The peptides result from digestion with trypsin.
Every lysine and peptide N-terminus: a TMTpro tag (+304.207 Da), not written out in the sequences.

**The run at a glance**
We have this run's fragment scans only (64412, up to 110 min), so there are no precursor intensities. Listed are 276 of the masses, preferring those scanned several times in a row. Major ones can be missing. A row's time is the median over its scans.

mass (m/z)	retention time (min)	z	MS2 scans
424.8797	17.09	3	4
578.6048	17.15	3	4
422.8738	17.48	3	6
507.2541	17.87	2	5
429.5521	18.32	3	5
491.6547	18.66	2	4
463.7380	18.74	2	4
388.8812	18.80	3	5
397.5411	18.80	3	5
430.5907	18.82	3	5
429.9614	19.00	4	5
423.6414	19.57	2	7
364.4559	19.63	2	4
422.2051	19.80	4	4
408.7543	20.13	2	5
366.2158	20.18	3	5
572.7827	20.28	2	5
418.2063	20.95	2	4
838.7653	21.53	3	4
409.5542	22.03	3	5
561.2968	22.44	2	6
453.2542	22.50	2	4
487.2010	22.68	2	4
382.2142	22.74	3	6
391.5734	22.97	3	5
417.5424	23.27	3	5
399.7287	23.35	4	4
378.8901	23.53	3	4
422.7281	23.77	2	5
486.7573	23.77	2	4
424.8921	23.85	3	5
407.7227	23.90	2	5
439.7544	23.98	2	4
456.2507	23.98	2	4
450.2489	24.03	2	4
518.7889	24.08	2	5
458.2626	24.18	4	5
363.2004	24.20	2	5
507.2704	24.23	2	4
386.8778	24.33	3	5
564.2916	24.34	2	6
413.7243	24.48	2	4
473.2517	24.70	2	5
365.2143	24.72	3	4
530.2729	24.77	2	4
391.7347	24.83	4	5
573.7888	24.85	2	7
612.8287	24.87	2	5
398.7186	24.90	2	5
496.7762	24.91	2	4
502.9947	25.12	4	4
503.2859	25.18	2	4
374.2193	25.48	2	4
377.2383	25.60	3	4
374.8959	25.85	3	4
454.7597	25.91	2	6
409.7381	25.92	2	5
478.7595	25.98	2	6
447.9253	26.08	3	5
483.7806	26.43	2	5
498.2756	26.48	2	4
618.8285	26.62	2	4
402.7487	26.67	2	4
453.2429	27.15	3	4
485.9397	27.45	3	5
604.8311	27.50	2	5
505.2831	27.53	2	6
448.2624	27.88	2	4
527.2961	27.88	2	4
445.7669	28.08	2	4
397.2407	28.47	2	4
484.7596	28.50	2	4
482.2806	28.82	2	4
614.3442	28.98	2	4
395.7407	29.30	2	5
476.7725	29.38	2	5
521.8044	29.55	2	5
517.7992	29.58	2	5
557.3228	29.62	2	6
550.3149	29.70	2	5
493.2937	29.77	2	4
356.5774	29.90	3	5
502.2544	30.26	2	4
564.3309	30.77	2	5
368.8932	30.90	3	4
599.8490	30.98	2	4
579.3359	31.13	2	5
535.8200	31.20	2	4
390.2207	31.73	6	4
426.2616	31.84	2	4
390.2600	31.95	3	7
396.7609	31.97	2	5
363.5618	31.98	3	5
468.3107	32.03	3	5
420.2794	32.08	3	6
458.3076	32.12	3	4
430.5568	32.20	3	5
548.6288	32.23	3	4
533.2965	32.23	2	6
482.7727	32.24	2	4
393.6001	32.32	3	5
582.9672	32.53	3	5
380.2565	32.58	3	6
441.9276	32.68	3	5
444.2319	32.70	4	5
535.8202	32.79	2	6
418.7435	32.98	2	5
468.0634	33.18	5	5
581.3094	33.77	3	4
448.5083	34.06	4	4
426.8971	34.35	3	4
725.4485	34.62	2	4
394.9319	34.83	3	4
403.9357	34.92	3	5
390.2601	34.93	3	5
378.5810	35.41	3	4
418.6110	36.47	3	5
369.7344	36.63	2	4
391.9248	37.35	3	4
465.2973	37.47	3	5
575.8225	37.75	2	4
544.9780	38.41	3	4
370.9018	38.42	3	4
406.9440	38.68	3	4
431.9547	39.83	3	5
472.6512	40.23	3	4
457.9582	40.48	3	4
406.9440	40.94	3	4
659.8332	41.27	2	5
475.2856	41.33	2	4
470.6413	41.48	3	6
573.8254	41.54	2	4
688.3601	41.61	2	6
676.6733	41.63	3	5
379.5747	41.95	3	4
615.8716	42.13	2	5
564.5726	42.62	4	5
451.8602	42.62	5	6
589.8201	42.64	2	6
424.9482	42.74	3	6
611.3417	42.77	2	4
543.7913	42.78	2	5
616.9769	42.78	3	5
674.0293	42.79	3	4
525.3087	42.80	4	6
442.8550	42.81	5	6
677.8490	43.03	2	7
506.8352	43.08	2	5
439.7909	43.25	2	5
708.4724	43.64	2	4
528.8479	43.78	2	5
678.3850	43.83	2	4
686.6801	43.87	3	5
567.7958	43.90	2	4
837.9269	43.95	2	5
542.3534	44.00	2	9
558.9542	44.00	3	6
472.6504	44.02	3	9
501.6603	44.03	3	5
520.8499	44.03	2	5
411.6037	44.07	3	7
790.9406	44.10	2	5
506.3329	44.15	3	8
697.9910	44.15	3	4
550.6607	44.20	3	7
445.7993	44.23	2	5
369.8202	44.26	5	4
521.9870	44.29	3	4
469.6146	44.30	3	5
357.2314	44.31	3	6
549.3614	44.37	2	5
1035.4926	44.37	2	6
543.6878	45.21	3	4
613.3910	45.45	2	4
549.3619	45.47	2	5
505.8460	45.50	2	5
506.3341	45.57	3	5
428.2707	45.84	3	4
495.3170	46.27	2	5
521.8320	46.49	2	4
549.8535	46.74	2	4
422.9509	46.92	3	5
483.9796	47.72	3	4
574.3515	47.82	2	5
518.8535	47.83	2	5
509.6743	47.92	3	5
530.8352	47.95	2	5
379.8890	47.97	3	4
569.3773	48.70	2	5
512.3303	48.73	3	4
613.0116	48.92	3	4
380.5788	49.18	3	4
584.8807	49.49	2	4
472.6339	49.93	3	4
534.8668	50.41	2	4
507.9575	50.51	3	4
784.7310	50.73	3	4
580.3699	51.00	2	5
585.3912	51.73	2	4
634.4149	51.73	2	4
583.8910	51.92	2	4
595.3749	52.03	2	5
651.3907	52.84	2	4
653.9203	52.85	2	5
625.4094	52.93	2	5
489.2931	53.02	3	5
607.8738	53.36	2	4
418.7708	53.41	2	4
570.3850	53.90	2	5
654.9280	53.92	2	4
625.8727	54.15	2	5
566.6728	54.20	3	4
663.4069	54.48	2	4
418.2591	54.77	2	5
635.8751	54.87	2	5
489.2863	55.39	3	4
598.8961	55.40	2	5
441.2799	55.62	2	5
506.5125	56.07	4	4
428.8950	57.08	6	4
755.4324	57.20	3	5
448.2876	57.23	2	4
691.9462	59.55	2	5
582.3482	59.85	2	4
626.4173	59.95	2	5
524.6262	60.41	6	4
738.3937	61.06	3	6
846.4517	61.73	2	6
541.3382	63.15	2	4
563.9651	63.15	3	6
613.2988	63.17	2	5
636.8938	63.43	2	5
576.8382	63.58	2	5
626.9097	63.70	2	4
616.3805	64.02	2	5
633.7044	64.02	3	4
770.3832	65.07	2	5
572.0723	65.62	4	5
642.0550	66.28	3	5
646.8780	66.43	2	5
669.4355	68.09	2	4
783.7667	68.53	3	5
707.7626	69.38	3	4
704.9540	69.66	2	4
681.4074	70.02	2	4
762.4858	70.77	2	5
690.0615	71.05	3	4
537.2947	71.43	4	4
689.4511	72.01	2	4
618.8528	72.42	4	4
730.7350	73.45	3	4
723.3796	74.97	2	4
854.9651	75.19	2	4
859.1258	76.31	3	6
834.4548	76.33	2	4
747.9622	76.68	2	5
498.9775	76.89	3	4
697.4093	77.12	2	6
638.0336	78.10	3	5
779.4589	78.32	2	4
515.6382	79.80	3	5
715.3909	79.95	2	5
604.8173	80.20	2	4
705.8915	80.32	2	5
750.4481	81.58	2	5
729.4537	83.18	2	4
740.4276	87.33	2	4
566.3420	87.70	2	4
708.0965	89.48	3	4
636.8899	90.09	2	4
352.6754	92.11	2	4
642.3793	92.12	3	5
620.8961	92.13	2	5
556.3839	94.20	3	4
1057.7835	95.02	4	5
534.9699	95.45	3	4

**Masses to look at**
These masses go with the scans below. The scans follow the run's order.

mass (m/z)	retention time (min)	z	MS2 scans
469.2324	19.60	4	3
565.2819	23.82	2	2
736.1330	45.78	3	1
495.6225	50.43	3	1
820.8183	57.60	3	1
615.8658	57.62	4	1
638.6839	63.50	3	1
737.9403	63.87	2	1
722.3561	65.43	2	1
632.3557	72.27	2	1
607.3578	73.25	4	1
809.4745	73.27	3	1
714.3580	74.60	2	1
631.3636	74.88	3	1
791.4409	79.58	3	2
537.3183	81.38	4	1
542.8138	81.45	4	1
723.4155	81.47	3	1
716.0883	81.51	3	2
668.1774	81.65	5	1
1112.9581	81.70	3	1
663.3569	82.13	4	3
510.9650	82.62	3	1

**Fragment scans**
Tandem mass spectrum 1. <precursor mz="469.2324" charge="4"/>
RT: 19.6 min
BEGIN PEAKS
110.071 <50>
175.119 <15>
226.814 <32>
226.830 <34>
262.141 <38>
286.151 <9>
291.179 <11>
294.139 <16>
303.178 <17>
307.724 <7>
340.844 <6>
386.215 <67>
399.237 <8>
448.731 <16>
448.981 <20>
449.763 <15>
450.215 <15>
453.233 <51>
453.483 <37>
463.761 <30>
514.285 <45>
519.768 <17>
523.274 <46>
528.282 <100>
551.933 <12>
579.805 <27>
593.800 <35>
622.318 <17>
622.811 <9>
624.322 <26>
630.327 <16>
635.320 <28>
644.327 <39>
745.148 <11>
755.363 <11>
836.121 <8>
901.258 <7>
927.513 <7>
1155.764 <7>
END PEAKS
Peak assignments:
imm(H) 110.07
y1 175.12
y4-CH4SO++ 262.14
y2-NH3 286.15
b2-NH3++ 291.18
y4++ 294.14
y2 303.18
y3-CH4SO 386.22
b4++ 399.24
y3 450.22
precursor-CH4SO++++ 453.23
precursor-CH4SO++++ isotope 453.48
b5++ 463.76
b6-NH3++ 519.77
y4-CH4SO 523.27
b6++ 528.28
b7++ 593.80
y5-CH4SO 624.32
b8-H2O++ 635.32
b8++ 644.33
y6-CH4SO 755.36
Sequences that fit:
#1 RHAQEEMTHM[Oxidation]QR [99%]

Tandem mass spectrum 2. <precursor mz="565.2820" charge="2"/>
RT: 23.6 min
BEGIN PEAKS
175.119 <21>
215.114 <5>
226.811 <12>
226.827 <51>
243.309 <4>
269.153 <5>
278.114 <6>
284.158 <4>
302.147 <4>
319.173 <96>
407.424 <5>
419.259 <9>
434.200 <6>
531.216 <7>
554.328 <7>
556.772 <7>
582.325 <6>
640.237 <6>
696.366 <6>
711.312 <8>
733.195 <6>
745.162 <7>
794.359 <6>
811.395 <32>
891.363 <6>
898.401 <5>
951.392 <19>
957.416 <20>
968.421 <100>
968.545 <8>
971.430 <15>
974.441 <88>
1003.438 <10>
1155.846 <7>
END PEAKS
Peak assignments:
y1 175.12
y2-NH3 215.11
y3-NH3 302.15
y3 319.17
b1 419.26
y4 434.20
y5-NH3 531.22
a2 554.33
precursor-NH3++ 556.77
b2 582.33
b3 696.37
y6 711.31
b4-NH3 794.36
b4 811.40
Sequences that fit:
#1 NYNDSGR [99%]

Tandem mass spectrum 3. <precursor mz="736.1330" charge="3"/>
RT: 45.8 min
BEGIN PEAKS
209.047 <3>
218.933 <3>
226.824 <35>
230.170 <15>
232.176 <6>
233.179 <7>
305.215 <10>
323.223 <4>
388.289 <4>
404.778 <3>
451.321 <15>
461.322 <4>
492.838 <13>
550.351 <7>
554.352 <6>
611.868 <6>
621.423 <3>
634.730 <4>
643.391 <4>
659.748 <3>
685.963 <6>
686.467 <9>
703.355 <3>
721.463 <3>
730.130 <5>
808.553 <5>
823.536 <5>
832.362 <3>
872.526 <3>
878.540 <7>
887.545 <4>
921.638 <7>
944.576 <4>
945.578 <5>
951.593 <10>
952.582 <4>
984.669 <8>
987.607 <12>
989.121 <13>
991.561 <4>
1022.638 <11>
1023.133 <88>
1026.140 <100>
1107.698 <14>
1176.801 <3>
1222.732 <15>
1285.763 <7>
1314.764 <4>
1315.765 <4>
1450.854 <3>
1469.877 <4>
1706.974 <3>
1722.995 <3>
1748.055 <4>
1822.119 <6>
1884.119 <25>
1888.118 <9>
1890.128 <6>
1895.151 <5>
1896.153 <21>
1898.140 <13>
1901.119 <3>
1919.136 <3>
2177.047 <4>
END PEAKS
Peak assignments:
whole tag 305.22
b2++ 404.78
y1 451.32
b3++ 461.32
y3++ 492.84
y4++ 550.35
b5++ 554.35
b6++ 611.87
y6++ 643.39
precursor-H2O+++ 730.13
b2 808.55
b8++ 878.54
b3 921.64
y3 984.67
b5 1107.70
b6 1222.73
y6 1285.76
y8 1469.88
Sequences that fit:
#1 KAIADDTKK [99%]

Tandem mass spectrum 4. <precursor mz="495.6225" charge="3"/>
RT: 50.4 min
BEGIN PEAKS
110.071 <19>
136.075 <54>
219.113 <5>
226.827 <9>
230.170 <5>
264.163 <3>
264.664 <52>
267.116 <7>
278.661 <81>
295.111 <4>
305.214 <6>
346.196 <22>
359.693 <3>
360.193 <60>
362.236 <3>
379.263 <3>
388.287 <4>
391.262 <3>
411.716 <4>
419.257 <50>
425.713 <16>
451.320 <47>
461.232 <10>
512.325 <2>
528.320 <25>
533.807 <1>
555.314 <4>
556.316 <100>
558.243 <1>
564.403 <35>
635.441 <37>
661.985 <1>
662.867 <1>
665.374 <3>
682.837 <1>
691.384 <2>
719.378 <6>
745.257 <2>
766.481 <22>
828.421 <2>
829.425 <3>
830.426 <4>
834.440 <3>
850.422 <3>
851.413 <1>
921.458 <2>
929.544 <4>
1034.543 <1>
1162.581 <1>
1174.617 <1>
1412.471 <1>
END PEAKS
Peak assignments:
imm(H) 110.07
imm(Y) 136.08
internal YM-CO 267.12
b3++ 278.66
internal YM 295.11
whole tag 305.21
b4++ 360.19
b1 362.24
a2 391.26
b2 419.26
b5++ 425.71
y1 451.32
b6++ 461.23
a3 528.32
y6++ 533.81
b3 556.32
y2 564.40
y3 635.44
a4 691.38
b4 719.38
y4 766.48
b5 850.42
b6 921.46
y5 929.54
b7 1034.54
Sequences that fit:
#1 GGHYMALK [99%]

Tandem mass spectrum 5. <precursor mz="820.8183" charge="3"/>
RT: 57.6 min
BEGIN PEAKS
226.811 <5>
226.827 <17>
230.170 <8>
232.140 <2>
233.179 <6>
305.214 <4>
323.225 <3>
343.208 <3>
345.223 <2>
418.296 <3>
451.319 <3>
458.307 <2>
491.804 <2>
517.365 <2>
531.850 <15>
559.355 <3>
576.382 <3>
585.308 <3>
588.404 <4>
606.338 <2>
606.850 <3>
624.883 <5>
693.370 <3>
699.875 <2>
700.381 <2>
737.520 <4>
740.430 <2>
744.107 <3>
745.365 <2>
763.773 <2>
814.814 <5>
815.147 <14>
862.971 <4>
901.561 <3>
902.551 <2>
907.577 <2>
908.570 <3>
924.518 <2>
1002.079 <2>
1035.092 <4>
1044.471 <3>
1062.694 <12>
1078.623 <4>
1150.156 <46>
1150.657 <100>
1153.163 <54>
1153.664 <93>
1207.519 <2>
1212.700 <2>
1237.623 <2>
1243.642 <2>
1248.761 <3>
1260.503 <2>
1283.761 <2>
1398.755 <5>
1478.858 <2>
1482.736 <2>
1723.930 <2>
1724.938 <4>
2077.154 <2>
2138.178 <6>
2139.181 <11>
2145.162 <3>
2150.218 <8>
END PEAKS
Peak assignments:
y2 232.14
whole tag 305.21
y3 345.22
y4 458.31
b4++ 491.80
y7++ 531.85
y5 559.36
b6++ 606.85
y9++ 624.88
b8++ 699.88
b8++ isotope 700.38
b1 737.52
precursor-H2O+++ 814.81
precursor-NH3+++ 815.15
b11++ 1002.08
y7 1062.69
b6 1212.70
y9 1248.76
b8 1398.76
y11 1478.86
y14 1723.93
y14 isotope 1724.94
Sequences that fit:
#1 KGGMTEADKATLLGR [99%]

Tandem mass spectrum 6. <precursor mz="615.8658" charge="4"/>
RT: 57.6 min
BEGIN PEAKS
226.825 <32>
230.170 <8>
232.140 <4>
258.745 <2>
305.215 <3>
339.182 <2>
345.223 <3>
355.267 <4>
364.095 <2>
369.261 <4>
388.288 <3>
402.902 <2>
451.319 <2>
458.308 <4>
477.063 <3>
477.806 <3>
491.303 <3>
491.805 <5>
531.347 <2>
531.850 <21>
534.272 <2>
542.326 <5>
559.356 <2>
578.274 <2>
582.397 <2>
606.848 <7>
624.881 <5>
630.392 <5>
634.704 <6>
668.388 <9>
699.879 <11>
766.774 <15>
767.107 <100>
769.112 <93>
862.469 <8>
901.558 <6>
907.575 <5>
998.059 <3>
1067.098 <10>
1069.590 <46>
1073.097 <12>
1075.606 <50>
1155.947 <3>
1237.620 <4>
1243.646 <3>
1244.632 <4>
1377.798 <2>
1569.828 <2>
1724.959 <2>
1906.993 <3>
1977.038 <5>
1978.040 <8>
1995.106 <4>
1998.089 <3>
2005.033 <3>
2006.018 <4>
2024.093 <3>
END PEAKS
The same neutral mass as scan 5, at another charge and at about the same time. Shared peaks include that scan's b6++, b8++, y2, y3, y4, y5, y7++ and y9++.
Peak assignments:
y2 232.14
whole tag 305.22
y3 345.22
b1++ 369.26
y4 458.31
b4++ 491.81
y7++ 531.85
b5++ 542.33
y5 559.36
b6++ 606.85
y9++ 624.88
y6 630.39
b10+++ 634.70
b11+++ 668.39
b8++ 699.88
y14++ 862.47
y10 1377.80
Sequences that fit:
#1 KGGMTEADKATLLGR [99%]

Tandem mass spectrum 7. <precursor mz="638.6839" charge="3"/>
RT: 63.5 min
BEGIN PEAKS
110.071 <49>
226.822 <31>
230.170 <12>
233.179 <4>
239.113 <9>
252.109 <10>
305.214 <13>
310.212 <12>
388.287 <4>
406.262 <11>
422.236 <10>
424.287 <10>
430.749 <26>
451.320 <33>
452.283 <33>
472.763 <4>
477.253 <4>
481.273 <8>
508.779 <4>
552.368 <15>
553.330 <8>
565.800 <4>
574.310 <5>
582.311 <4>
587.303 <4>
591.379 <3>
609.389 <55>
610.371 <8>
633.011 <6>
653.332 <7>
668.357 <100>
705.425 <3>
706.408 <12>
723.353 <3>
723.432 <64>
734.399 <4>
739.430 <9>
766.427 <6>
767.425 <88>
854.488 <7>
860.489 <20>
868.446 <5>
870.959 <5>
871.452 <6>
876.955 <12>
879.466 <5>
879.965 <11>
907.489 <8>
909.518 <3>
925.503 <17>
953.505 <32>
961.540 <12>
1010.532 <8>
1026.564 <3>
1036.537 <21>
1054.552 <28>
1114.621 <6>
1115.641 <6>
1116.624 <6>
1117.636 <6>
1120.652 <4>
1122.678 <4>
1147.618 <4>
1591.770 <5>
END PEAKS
Peak assignments:
imm(H) 110.07
internal TH 239.11
internal HN 252.11
whole tag 305.21
b1 406.26
y5-NH3++ 422.24
y5++ 430.75
y1 451.32
y6-NH3++ 472.76
y6++ 481.27
y2 552.37
b2 553.33
y7-NH3++ 565.80
y7++ 574.31
b7-H2O++ 587.30
y3-H2O 591.38
y3 609.39
precursor-NH3+++ 633.01
b8++ 653.33
b3 668.36
y4-H2O 705.43
y4-NH3 706.41
b10-H2O++ 723.35
y4 723.43
a4 739.43
b4 767.43
y5 860.49
a5 925.50
b5 953.51
y6 961.54
a6 1026.56
b6-H2O 1036.54
b6 1054.55
y7 1147.62
Sequences that fit:
#1 TFDVWTHNGTK [99%]

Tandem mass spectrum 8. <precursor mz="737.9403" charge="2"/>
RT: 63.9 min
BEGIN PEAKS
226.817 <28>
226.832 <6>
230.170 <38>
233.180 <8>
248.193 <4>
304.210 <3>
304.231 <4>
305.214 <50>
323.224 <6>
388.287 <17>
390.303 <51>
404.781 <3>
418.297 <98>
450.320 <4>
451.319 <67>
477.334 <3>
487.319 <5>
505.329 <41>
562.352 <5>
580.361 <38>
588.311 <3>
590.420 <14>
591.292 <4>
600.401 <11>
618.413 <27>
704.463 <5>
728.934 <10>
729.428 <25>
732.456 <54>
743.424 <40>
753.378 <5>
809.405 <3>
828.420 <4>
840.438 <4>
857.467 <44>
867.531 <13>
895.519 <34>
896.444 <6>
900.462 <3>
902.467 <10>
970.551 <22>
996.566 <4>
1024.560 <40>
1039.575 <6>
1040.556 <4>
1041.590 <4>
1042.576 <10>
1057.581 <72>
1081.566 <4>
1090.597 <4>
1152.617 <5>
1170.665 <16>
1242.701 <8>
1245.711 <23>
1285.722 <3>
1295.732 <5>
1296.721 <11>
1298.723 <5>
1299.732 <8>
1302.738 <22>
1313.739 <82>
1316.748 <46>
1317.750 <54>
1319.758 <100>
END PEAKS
Peak assignments:
whole tag 305.21
a1 390.30
b1 418.30
y1 451.32
a2 477.33
b2-H2O 487.32
b2 505.33
y2-H2O 562.35
y2 580.36
a3 590.42
b3-H2O 600.40
b3 618.41
a4 704.46
precursor-H2O++ 728.93
precursor-NH3++ 729.43
b4 732.46
y3 743.42
y4-NH3 840.44
y4 857.47
b5 895.52
y5 970.55
a6 996.57
b6 1024.56
y6-H2O 1039.58
y6-NH3 1040.56
y6 1057.58
Sequences that fit:
#1 ISLNYEK [99%]

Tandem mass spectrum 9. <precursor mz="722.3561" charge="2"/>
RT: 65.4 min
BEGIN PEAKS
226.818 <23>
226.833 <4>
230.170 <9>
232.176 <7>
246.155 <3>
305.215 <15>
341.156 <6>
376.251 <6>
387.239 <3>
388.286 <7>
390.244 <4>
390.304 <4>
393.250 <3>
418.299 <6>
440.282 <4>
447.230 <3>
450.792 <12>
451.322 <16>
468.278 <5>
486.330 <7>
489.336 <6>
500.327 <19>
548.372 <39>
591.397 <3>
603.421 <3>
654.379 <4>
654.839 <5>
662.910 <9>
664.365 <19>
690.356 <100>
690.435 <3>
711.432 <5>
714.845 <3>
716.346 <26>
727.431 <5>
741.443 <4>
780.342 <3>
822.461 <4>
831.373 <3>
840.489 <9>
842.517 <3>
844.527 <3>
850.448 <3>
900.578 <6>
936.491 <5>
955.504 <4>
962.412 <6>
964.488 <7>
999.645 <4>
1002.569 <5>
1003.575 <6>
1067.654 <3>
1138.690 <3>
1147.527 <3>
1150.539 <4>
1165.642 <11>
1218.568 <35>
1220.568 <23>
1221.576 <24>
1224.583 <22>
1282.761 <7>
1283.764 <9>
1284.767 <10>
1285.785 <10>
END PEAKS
Peak assignments:
y2 246.16
whole tag 305.22
a1 390.30
b1 418.30
b3 664.37
precursor-CH4SO++ 690.36
y6-CH4SO 716.35
y6 780.34
y7-CH4SO 831.37
b4 850.45
a5 936.49
y8-CH4SO 962.41
b5 964.49
Sequences that fit:
#1 LMDWNM[Oxidation]SAR [90%]
Probably co-isolated: YKVPLDEYPK (3+, m/z 722.10): y1 451.32, y2 548.37, y3 711.43, b2 900.58, y5 955.50, b3 999.65, y7 1165.64

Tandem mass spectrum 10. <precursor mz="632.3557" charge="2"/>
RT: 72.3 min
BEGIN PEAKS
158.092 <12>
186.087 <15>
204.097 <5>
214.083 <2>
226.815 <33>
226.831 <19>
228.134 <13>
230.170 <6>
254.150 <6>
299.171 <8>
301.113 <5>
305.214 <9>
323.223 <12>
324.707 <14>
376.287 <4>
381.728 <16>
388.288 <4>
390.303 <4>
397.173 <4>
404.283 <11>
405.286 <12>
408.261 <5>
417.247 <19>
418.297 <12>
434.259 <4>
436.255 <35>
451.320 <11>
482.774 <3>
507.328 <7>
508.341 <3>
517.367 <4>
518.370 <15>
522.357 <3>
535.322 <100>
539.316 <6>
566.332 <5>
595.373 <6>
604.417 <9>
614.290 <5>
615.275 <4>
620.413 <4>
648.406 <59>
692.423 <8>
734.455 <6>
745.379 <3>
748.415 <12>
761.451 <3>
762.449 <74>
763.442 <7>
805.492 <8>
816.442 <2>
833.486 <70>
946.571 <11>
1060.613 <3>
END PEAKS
Peak assignments:
y2-H2O 186.09
y2 204.10
internal IN 228.13
internal INA 299.17
y3-NH3 301.11
whole tag 305.21
a1 408.26
b1 436.26
a2 507.33
b2 535.32
a3 620.41
b3 648.41
a4 734.46
b4 762.45
a5 805.49
b5 833.49
b6 946.57
b7 1060.61
Sequences that fit:
#1 MVINALNAN [99%]

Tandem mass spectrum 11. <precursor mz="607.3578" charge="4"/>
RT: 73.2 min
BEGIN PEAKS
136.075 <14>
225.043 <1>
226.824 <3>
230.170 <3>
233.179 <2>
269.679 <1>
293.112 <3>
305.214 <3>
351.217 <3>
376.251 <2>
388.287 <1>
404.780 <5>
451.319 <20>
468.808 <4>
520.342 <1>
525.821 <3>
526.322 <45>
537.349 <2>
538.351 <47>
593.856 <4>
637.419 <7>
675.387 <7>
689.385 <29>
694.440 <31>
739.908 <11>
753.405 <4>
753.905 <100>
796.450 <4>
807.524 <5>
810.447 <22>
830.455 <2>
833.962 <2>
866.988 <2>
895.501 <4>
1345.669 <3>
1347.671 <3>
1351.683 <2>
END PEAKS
Peak assignments:
imm(Y) 136.08
y2++ 269.68
internal YE 293.11
whole tag 305.21
b1 376.25
b2++ 404.78
y1 451.32
b3++ 468.81
y2-H2O 520.34
b4++ 526.32
y2 538.35
y3 637.42
b6++ 689.39
y4 694.44
b7++ 753.91
y5 807.52
b8++ 810.45
b9++ 866.99
b10++ 895.50
Sequences that fit:
#1 AKQDYYEILGVSK [99%]

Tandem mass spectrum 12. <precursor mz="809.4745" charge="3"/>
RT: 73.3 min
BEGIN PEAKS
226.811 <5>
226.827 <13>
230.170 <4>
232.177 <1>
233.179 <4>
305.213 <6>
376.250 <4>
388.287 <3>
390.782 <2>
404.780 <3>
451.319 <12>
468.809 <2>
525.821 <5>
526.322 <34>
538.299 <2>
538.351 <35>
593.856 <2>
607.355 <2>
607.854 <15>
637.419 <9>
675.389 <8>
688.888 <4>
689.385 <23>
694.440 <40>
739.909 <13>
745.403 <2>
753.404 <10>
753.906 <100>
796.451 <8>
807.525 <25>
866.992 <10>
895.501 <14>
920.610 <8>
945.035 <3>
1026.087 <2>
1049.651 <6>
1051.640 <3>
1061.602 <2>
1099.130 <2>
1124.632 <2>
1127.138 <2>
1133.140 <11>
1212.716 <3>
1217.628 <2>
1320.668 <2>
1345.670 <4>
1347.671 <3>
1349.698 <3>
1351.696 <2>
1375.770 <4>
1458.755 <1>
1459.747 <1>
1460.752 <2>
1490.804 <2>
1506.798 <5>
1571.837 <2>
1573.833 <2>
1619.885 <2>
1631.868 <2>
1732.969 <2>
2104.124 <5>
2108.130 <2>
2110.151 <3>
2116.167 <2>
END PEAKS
The same neutral mass as scan 11, in a different charge state and at about the same time. Recurring here: that scan's b7++, b9++, b10++, y1, y2, y3, y4 and y5.
Peak assignments:
whole tag 305.21
b1 376.25
b2++ 404.78
y1 451.32
b3++ 468.81
b4++ 526.32
y2 538.35
b5++ 607.85
y3 637.42
b6++ 689.39
y4 694.44
b7++ 753.91
y5 807.53
b9++ 866.99
b10++ 895.50
y6 920.61
b11++ 945.04
y12++ 1026.09
y7 1049.65
b4 1051.64
y8 1212.72
y9 1375.77
y10 1490.80
b7 1506.80
b8 1619.89
b9 1732.97
Sequences that fit:
#1 AKQDYYEILGVSK [99%]

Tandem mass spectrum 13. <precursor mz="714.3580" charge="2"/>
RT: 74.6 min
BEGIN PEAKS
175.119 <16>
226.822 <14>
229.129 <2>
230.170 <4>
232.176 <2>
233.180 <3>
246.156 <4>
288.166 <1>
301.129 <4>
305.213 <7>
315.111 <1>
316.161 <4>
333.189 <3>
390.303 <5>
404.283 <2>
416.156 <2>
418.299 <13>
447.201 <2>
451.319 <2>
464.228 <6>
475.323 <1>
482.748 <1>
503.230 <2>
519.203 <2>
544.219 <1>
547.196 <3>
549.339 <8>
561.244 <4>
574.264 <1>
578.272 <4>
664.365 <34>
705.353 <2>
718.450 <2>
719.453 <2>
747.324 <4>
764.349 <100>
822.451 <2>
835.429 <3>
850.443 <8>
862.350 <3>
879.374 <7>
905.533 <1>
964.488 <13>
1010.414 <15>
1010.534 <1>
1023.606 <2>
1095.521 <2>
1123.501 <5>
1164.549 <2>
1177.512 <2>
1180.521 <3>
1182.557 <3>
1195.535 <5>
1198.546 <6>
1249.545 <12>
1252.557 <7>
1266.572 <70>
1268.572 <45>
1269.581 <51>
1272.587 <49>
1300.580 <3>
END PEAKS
Against scan 9, the neutral mass is about 16.00 Da lighter. The peaks in common include scan 9's b1, b3, b4, b5 and y2. Moved by the same mass: scan 9's y6 to 764.35.
Peak assignments:
y1 175.12
y2-NH3 229.13
y2 246.16
internal WN 301.13
whole tag 305.21
y3-NH3 316.16
y3 333.19
a1 390.30
internal DWN 416.16
b1 418.30
y4-NH3 447.20
y4 464.23
internal WNMS 519.20
internal MDWN 547.20
b2 549.34
y5-NH3 561.24
y5 578.27
b3 664.37
precursor-H2O++ 705.35
y6-NH3 747.32
y6 764.35
a4 822.45
b4 850.44
y7-NH3 862.35
y7 879.37
b5 964.49
y8 1010.41
b6 1095.52
b7-H2O 1164.55
b7 1182.56
Sequences that fit:
#1 LMDWNMSAR [99%]

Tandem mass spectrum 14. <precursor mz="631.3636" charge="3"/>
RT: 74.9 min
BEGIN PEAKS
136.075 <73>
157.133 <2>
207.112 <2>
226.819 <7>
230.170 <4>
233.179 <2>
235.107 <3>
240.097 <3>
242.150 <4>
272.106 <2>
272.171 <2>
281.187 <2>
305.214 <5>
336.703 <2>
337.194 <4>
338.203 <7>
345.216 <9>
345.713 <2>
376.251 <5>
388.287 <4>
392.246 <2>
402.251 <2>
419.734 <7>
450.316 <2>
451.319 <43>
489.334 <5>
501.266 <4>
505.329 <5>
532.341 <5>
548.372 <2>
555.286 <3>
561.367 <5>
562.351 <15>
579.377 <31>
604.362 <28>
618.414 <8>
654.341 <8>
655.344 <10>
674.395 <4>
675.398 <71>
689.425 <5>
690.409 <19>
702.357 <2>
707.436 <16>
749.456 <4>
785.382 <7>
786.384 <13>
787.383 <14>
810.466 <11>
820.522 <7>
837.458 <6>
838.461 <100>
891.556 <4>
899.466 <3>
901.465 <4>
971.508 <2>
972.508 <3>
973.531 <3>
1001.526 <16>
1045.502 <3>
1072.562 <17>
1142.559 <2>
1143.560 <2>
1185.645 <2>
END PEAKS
Peak assignments:
imm(Y) 136.08
internal AY-CO 207.11
internal AY 235.11
internal LQ 242.15
whole tag 305.21
b1 376.25
y4-NH3++ 402.25
y1 451.32
b2 489.33
y2-H2O 561.37
y2-NH3 562.35
y2 579.38
b3 604.36
b4 675.40
y3-H2O 689.43
y3-NH3 690.41
y3 707.44
a5 810.47
y4 820.52
b5 838.46
y5 891.56
a6 973.53
b6 1001.53
b7 1072.56
b8 1185.65
Sequences that fit:
#1 ALDAYYALQQK [99%]

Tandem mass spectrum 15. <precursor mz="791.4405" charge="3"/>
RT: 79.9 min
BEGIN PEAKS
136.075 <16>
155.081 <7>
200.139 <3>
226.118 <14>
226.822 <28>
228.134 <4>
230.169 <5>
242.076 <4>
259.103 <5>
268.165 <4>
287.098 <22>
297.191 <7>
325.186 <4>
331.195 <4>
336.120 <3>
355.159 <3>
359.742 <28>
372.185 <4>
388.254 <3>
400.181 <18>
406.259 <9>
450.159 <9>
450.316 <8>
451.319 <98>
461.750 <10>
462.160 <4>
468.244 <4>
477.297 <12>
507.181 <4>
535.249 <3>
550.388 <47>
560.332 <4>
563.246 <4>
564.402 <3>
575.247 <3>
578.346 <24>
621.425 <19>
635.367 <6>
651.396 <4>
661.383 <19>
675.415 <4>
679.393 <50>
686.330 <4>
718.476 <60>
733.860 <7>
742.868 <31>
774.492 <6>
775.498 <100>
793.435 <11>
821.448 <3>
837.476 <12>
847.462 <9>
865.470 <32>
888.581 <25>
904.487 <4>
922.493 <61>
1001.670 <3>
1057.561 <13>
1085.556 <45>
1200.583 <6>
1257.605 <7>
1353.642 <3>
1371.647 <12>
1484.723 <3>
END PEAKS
Peak assignments:
imm(Y) 136.08
internal GP 155.08
internal NL-CO 200.14
internal GPA 226.12
internal NL 228.13
internal LGP 268.17
internal N[Deamidated]GN 287.10
internal GPAV 325.19
internal GYN[Deamidated] 336.12
y4++ 359.74
y5++ 388.25
internal N[Deamidated]GNL 400.18
b1 406.26
internal YN[Deamidated]GN 450.16
y1 451.32
b2 477.30
y2 550.39
b3-H2O 560.33
b3 578.35
y3 621.43
a4 651.40
b4-H2O 661.38
b4 679.39
y4 718.48
y5 775.50
a5 837.48
y13++ 847.46
b5 865.47
y6 888.58
b6-H2O 904.49
b6 922.49
y7 1001.67
a7 1057.56
b7 1085.56
b8 1200.58
b9 1257.61
b10-H2O 1353.64
b10 1371.65
b11 1484.72
Sequences that fit:
#1 TATTWGYN[Deamidated]GNLLGPAVK [99%]

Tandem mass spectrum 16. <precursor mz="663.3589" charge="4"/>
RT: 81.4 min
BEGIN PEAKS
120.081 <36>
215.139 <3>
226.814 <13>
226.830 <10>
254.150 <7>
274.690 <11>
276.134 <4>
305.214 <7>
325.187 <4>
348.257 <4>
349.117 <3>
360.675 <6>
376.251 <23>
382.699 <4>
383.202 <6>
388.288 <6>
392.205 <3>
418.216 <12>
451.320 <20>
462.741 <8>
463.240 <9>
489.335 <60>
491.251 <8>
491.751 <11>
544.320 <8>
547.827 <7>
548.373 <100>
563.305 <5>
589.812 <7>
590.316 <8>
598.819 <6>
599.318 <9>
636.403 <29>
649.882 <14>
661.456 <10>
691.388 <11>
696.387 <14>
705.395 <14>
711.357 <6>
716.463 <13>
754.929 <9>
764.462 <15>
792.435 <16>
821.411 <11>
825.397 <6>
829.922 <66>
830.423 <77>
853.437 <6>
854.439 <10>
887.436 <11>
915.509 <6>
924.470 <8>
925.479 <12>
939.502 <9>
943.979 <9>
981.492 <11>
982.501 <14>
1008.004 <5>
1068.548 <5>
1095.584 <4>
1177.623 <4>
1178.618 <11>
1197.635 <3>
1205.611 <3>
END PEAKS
Peak assignments:
imm(F) 120.08
whole tag 305.21
a1 348.26
b1 376.25
internal PER 383.20
b2 489.34
y4 544.32
b3 636.40
y5 691.39
b4 764.46
y6 792.44
y13-NH3++ 821.41
y13++ 829.92
y13++ isotope 830.42
y14++ 887.44
y7 939.50
y15++ 943.98
y16++ 1008.00
y8 1068.55
y9 1205.61
Sequences that fit:
#1 ALFQLDPERAHEFTFQQLR [99%]

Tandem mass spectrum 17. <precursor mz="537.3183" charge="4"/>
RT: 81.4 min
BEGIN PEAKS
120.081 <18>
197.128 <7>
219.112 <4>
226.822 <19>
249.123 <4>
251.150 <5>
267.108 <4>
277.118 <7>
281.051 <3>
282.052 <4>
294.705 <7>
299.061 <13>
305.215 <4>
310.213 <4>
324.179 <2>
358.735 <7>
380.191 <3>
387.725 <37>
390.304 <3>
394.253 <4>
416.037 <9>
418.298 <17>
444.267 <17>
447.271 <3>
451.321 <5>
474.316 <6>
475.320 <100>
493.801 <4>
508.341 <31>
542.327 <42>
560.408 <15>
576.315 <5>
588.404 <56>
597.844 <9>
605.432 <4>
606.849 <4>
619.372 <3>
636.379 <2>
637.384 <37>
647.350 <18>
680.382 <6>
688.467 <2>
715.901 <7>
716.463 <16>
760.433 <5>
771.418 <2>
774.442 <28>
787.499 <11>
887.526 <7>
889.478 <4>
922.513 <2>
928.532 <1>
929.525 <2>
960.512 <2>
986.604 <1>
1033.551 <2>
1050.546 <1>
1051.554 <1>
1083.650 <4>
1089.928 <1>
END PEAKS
Peak assignments:
imm(F) 120.08
internal PV 197.13
internal AF 219.11
internal FE-CO 249.12
internal LH 251.15
internal HE 267.11
internal FE 277.12
whole tag 305.22
internal PVL 310.21
internal LHE 380.19
y4++ 387.73
a1 390.30
b1 418.30
y5++ 444.27
internal PVLH 447.27
y1 451.32
b2 475.32
y6++ 493.80
y2 508.34
y7++ 542.33
a3 560.41
internal PVLHE 576.32
b3 588.40
y8-H2O++ 597.84
y8++ 606.85
y3-H2O 619.37
y3 637.38
y9++ 680.38
a4 688.47
y10++ 715.90
b4 716.46
y11-NH3++ 771.42
y4 774.44
b5 787.50
y5 887.53
y7 1083.65
Sequences that fit:
#1 LGIQAFEPVLHEGK [99%]

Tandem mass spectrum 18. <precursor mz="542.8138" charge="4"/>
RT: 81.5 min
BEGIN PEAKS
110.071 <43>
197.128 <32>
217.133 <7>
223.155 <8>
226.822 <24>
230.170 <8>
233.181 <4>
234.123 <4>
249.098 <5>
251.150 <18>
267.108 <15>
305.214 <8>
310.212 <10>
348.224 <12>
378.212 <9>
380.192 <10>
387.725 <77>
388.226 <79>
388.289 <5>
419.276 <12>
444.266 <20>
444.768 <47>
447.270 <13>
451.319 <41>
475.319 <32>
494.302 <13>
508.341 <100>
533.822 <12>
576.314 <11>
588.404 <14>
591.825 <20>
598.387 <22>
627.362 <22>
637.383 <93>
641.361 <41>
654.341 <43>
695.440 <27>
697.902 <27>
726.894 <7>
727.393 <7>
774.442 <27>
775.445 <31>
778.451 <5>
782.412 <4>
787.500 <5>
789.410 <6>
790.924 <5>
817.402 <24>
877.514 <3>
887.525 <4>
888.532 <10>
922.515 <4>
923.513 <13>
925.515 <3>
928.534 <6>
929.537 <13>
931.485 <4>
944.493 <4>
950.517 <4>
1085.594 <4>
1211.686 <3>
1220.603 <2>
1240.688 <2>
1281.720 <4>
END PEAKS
Relative to scan 17, this peptide measures about 21.98 Da heavier. Shared peaks include that scan's b5, y1, y2, y3, y4, y4++, y5 and y5++. Moved by the same mass, divided by the ion's charge: that scan's y10++ to 726.89.
Peak assignments:
imm(H) 110.07
internal PV 197.13
internal LH-CO 223.16
internal HE-H2O 249.10
internal LH 251.15
internal HE 267.11
whole tag 305.21
internal PVL 310.21
internal LHE 380.19
y4++ 387.73
y5++ 444.27
internal PVLH 447.27
y1 451.32
b2 475.32
y2 508.34
internal PVLHE 576.31
b3 588.40
y3 637.38
y10++ 726.89
y10++ isotope 727.39
y4 774.44
y11-NH3++ 782.41
b5 787.50
y11++ 790.92
y5 887.53
b7 1085.59
b9 1281.72
Sequences that fit:
#1 LGIQAFEPVLHEGK, carrying a sodium ion in place of a proton (+21.982 Da) at an undetermined site [90%]

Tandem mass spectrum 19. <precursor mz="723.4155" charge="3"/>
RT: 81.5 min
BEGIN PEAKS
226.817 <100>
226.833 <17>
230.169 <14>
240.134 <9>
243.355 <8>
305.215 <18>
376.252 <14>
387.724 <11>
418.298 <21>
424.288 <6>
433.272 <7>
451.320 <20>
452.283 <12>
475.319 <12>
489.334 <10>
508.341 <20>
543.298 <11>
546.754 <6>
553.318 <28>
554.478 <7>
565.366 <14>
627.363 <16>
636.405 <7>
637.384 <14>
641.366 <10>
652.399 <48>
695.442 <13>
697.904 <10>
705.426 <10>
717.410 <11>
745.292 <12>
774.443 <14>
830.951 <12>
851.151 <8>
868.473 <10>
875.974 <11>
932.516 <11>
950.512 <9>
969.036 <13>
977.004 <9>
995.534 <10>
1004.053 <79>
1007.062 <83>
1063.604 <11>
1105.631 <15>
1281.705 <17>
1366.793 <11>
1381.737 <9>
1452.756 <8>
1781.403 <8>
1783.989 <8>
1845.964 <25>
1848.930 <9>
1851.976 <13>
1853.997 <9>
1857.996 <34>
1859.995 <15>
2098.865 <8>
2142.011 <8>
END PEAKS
Same neutral mass and time as scan 18, whose b2, b9, y2, y3, y4 and y4++ recur. So this is probably the same peptide, though this scan can't settle it alone.
Peak assignments: no assignments
Sequences that fit: unassigned

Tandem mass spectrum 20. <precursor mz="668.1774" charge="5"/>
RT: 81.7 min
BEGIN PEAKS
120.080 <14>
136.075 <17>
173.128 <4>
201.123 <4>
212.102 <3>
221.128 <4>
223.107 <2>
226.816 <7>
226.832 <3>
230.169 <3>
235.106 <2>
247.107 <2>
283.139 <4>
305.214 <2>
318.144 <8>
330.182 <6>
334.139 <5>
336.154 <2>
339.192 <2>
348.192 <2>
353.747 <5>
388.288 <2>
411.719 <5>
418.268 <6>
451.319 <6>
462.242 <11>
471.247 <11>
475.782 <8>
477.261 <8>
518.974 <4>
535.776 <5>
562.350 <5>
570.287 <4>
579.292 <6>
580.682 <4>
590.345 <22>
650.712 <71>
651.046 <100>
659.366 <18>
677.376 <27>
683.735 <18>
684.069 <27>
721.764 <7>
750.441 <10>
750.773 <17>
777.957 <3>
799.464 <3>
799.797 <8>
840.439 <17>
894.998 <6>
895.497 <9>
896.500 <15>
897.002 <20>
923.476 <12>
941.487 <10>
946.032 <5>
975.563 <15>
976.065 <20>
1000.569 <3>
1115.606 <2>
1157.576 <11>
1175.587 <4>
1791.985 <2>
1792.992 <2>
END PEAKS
Peak assignments:
imm(F) 120.08
imm(Y) 136.08
internal IS-CO 173.13
internal IS 201.12
internal PN 212.10
internal FS 235.11
internal PNA 283.14
whole tag 305.21
internal TFS-H2O 318.14
internal FSI-H2O 330.18
internal TFS 336.15
internal FSI 348.19
y3++ 353.75
y4++ 418.27
y1 451.32
y5++ 475.78
b2 477.26
y8+++ 518.97
a3 562.35
b3 590.35
y12+++ 650.71
y12+++ isotope 651.05
b4-H2O 659.37
b4 677.38
y13+++ 683.74
y13+++ isotope 684.07
y15+++ 750.44
y15+++ isotope 750.77
y8++ 777.96
y16+++ 799.46
y16+++ isotope 799.80
b5 840.44
b6-H2O 923.48
b6 941.49
y12++ 975.56
y12++ isotope 976.07
b8-H2O 1157.58
b8 1175.59
Sequences that fit:
#1 DGISYTFSIVPNALGKDDEVRK [99%]

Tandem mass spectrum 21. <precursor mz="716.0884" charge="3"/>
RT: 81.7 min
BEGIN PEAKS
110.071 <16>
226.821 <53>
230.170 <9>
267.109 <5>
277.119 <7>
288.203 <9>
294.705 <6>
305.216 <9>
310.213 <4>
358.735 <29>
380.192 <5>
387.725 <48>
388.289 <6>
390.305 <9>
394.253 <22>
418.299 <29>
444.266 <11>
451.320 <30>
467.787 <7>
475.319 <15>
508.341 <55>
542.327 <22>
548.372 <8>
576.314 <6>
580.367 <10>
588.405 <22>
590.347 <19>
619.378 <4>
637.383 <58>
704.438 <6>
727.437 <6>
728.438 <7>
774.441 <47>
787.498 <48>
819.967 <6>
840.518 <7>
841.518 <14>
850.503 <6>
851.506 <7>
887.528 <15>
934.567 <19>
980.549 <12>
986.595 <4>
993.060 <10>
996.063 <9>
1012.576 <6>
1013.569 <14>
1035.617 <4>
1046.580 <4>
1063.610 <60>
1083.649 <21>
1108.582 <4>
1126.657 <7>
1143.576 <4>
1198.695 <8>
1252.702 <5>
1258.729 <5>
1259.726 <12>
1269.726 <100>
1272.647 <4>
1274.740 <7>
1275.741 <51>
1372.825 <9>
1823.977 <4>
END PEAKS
Same neutral mass as scan 17, at another charge and at about the same time. Shared peaks include that scan's y2, y3, y4, y4++, y5, y5++, y7 and y7++.
Peak assignments:
imm(H) 110.07
internal HE 267.11
internal FE 277.12
whole tag 305.22
internal PVL 310.21
internal LHE 380.19
y4++ 387.73
a1 390.31
b1 418.30
y5++ 444.27
y1 451.32
b2 475.32
y2 508.34
y7++ 542.33
internal PVLHE 576.31
b3 588.41
y3-H2O 619.38
y3 637.38
y4 774.44
b5 787.50
b12++ 819.97
y5 887.53
b6 934.57
y6 986.60
a7 1035.62
b7-NH3 1046.58
b7 1063.61
y7 1083.65
b9 1259.73
b10 1372.83
Sequences that fit:
#1 LGIQAFEPVLHEGK [99%]

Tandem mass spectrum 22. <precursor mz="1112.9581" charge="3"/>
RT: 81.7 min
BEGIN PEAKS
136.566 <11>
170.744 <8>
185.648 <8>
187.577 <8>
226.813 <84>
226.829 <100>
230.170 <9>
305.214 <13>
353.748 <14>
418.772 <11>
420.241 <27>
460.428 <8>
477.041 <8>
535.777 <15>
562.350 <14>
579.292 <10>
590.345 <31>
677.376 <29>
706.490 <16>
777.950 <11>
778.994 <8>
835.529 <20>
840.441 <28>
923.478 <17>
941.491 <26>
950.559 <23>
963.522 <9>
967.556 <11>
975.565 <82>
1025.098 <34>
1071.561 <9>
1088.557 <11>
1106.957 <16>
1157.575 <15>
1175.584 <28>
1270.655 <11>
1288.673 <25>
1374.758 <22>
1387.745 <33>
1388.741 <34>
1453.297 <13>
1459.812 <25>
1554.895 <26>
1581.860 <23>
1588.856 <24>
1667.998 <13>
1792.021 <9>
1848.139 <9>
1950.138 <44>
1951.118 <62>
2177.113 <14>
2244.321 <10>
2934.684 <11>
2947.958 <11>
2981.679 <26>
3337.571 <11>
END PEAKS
The same neutral mass as scan 20, at another charge and at about the same time. Recurring here: that scan's b3, b4, b5, b6, b8, y3++, y8++ and y12++.
Peak assignments:
whole tag 305.21
y3++ 353.75
b1 420.24
a3 562.35
b3 590.35
b4 677.38
y3 706.49
y8++ 777.95
y4 835.53
b5 840.44
b6-H2O 923.48
b6 941.49
y5 950.56
y12++ 975.57
y13++ 1025.10
b7 1088.56
precursor-H2O+++ 1106.96
b8-H2O 1157.58
b8 1175.58
b9-H2O 1270.66
b9 1288.67
b10 1387.75
b10 isotope 1388.74
y8 1554.90
y9 1668.00
y12 1950.14
Sequences that fit:
#1 DGISYTFSIVPNALGKDDEVRK [99%]

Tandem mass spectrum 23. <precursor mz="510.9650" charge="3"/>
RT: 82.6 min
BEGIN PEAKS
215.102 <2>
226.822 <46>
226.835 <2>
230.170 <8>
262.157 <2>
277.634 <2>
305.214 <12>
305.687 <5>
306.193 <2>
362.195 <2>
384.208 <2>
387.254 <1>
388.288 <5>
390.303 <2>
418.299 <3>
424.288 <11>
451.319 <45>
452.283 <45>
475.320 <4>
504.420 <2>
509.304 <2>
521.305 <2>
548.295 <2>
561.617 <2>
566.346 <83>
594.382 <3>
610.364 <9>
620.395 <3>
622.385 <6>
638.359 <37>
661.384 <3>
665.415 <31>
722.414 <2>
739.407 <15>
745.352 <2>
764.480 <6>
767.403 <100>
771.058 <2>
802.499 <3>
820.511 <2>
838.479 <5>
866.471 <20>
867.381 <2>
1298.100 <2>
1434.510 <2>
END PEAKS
Peak assignments:
internal VD 215.10
whole tag 305.21
a1 424.29
y1 451.32
b1 452.28
y2 566.35
a2 610.36
b2 638.36
y3 665.42
a3 739.41
y4 764.48
b3 767.40
a4 838.48
b4 866.47
Sequences that fit:
#1 FWEVVDK [99%]

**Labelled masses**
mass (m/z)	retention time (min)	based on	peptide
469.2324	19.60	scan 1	RHAQEEMTHM[Oxidation]QR
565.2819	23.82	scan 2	NYNDSGR
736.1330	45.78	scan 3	KAIADDTKK
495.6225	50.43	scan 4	GGHYMALK
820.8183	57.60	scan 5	KGGMTEADKATLLGR
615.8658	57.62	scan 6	KGGMTEADKATLLGR
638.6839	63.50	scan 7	TFDVWTHNGTK
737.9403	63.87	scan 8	ISLNYEK
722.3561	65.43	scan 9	LMDWNM[Oxidation]SAR
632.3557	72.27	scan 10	MVINALNAN
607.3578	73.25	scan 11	AKQDYYEILGVSK
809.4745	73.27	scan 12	AKQDYYEILGVSK
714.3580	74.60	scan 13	LMDWNMSAR
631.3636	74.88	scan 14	ALDAYYALQQK
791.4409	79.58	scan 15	TATTWGYN[Deamidated]GNLLGPAVK
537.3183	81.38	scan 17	LGIQAFEPVLHEGK
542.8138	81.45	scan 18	LGIQAFEPVLHEGK plus a sodium ion in place of a proton (+21.982 Da), site not determined
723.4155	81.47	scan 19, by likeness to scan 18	LGIQAFEPVLHEGK + a sodium ion in place of a proton (+21.982 Da) (site open)
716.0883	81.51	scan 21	LGIQAFEPVLHEGK
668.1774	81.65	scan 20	DGISYTFSIVPNALGKDDEVRK
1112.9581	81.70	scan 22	DGISYTFSIVPNALGKDDEVRK
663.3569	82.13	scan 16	ALFQLDPERAHEFTFQQLR
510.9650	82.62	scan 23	FWEVVDK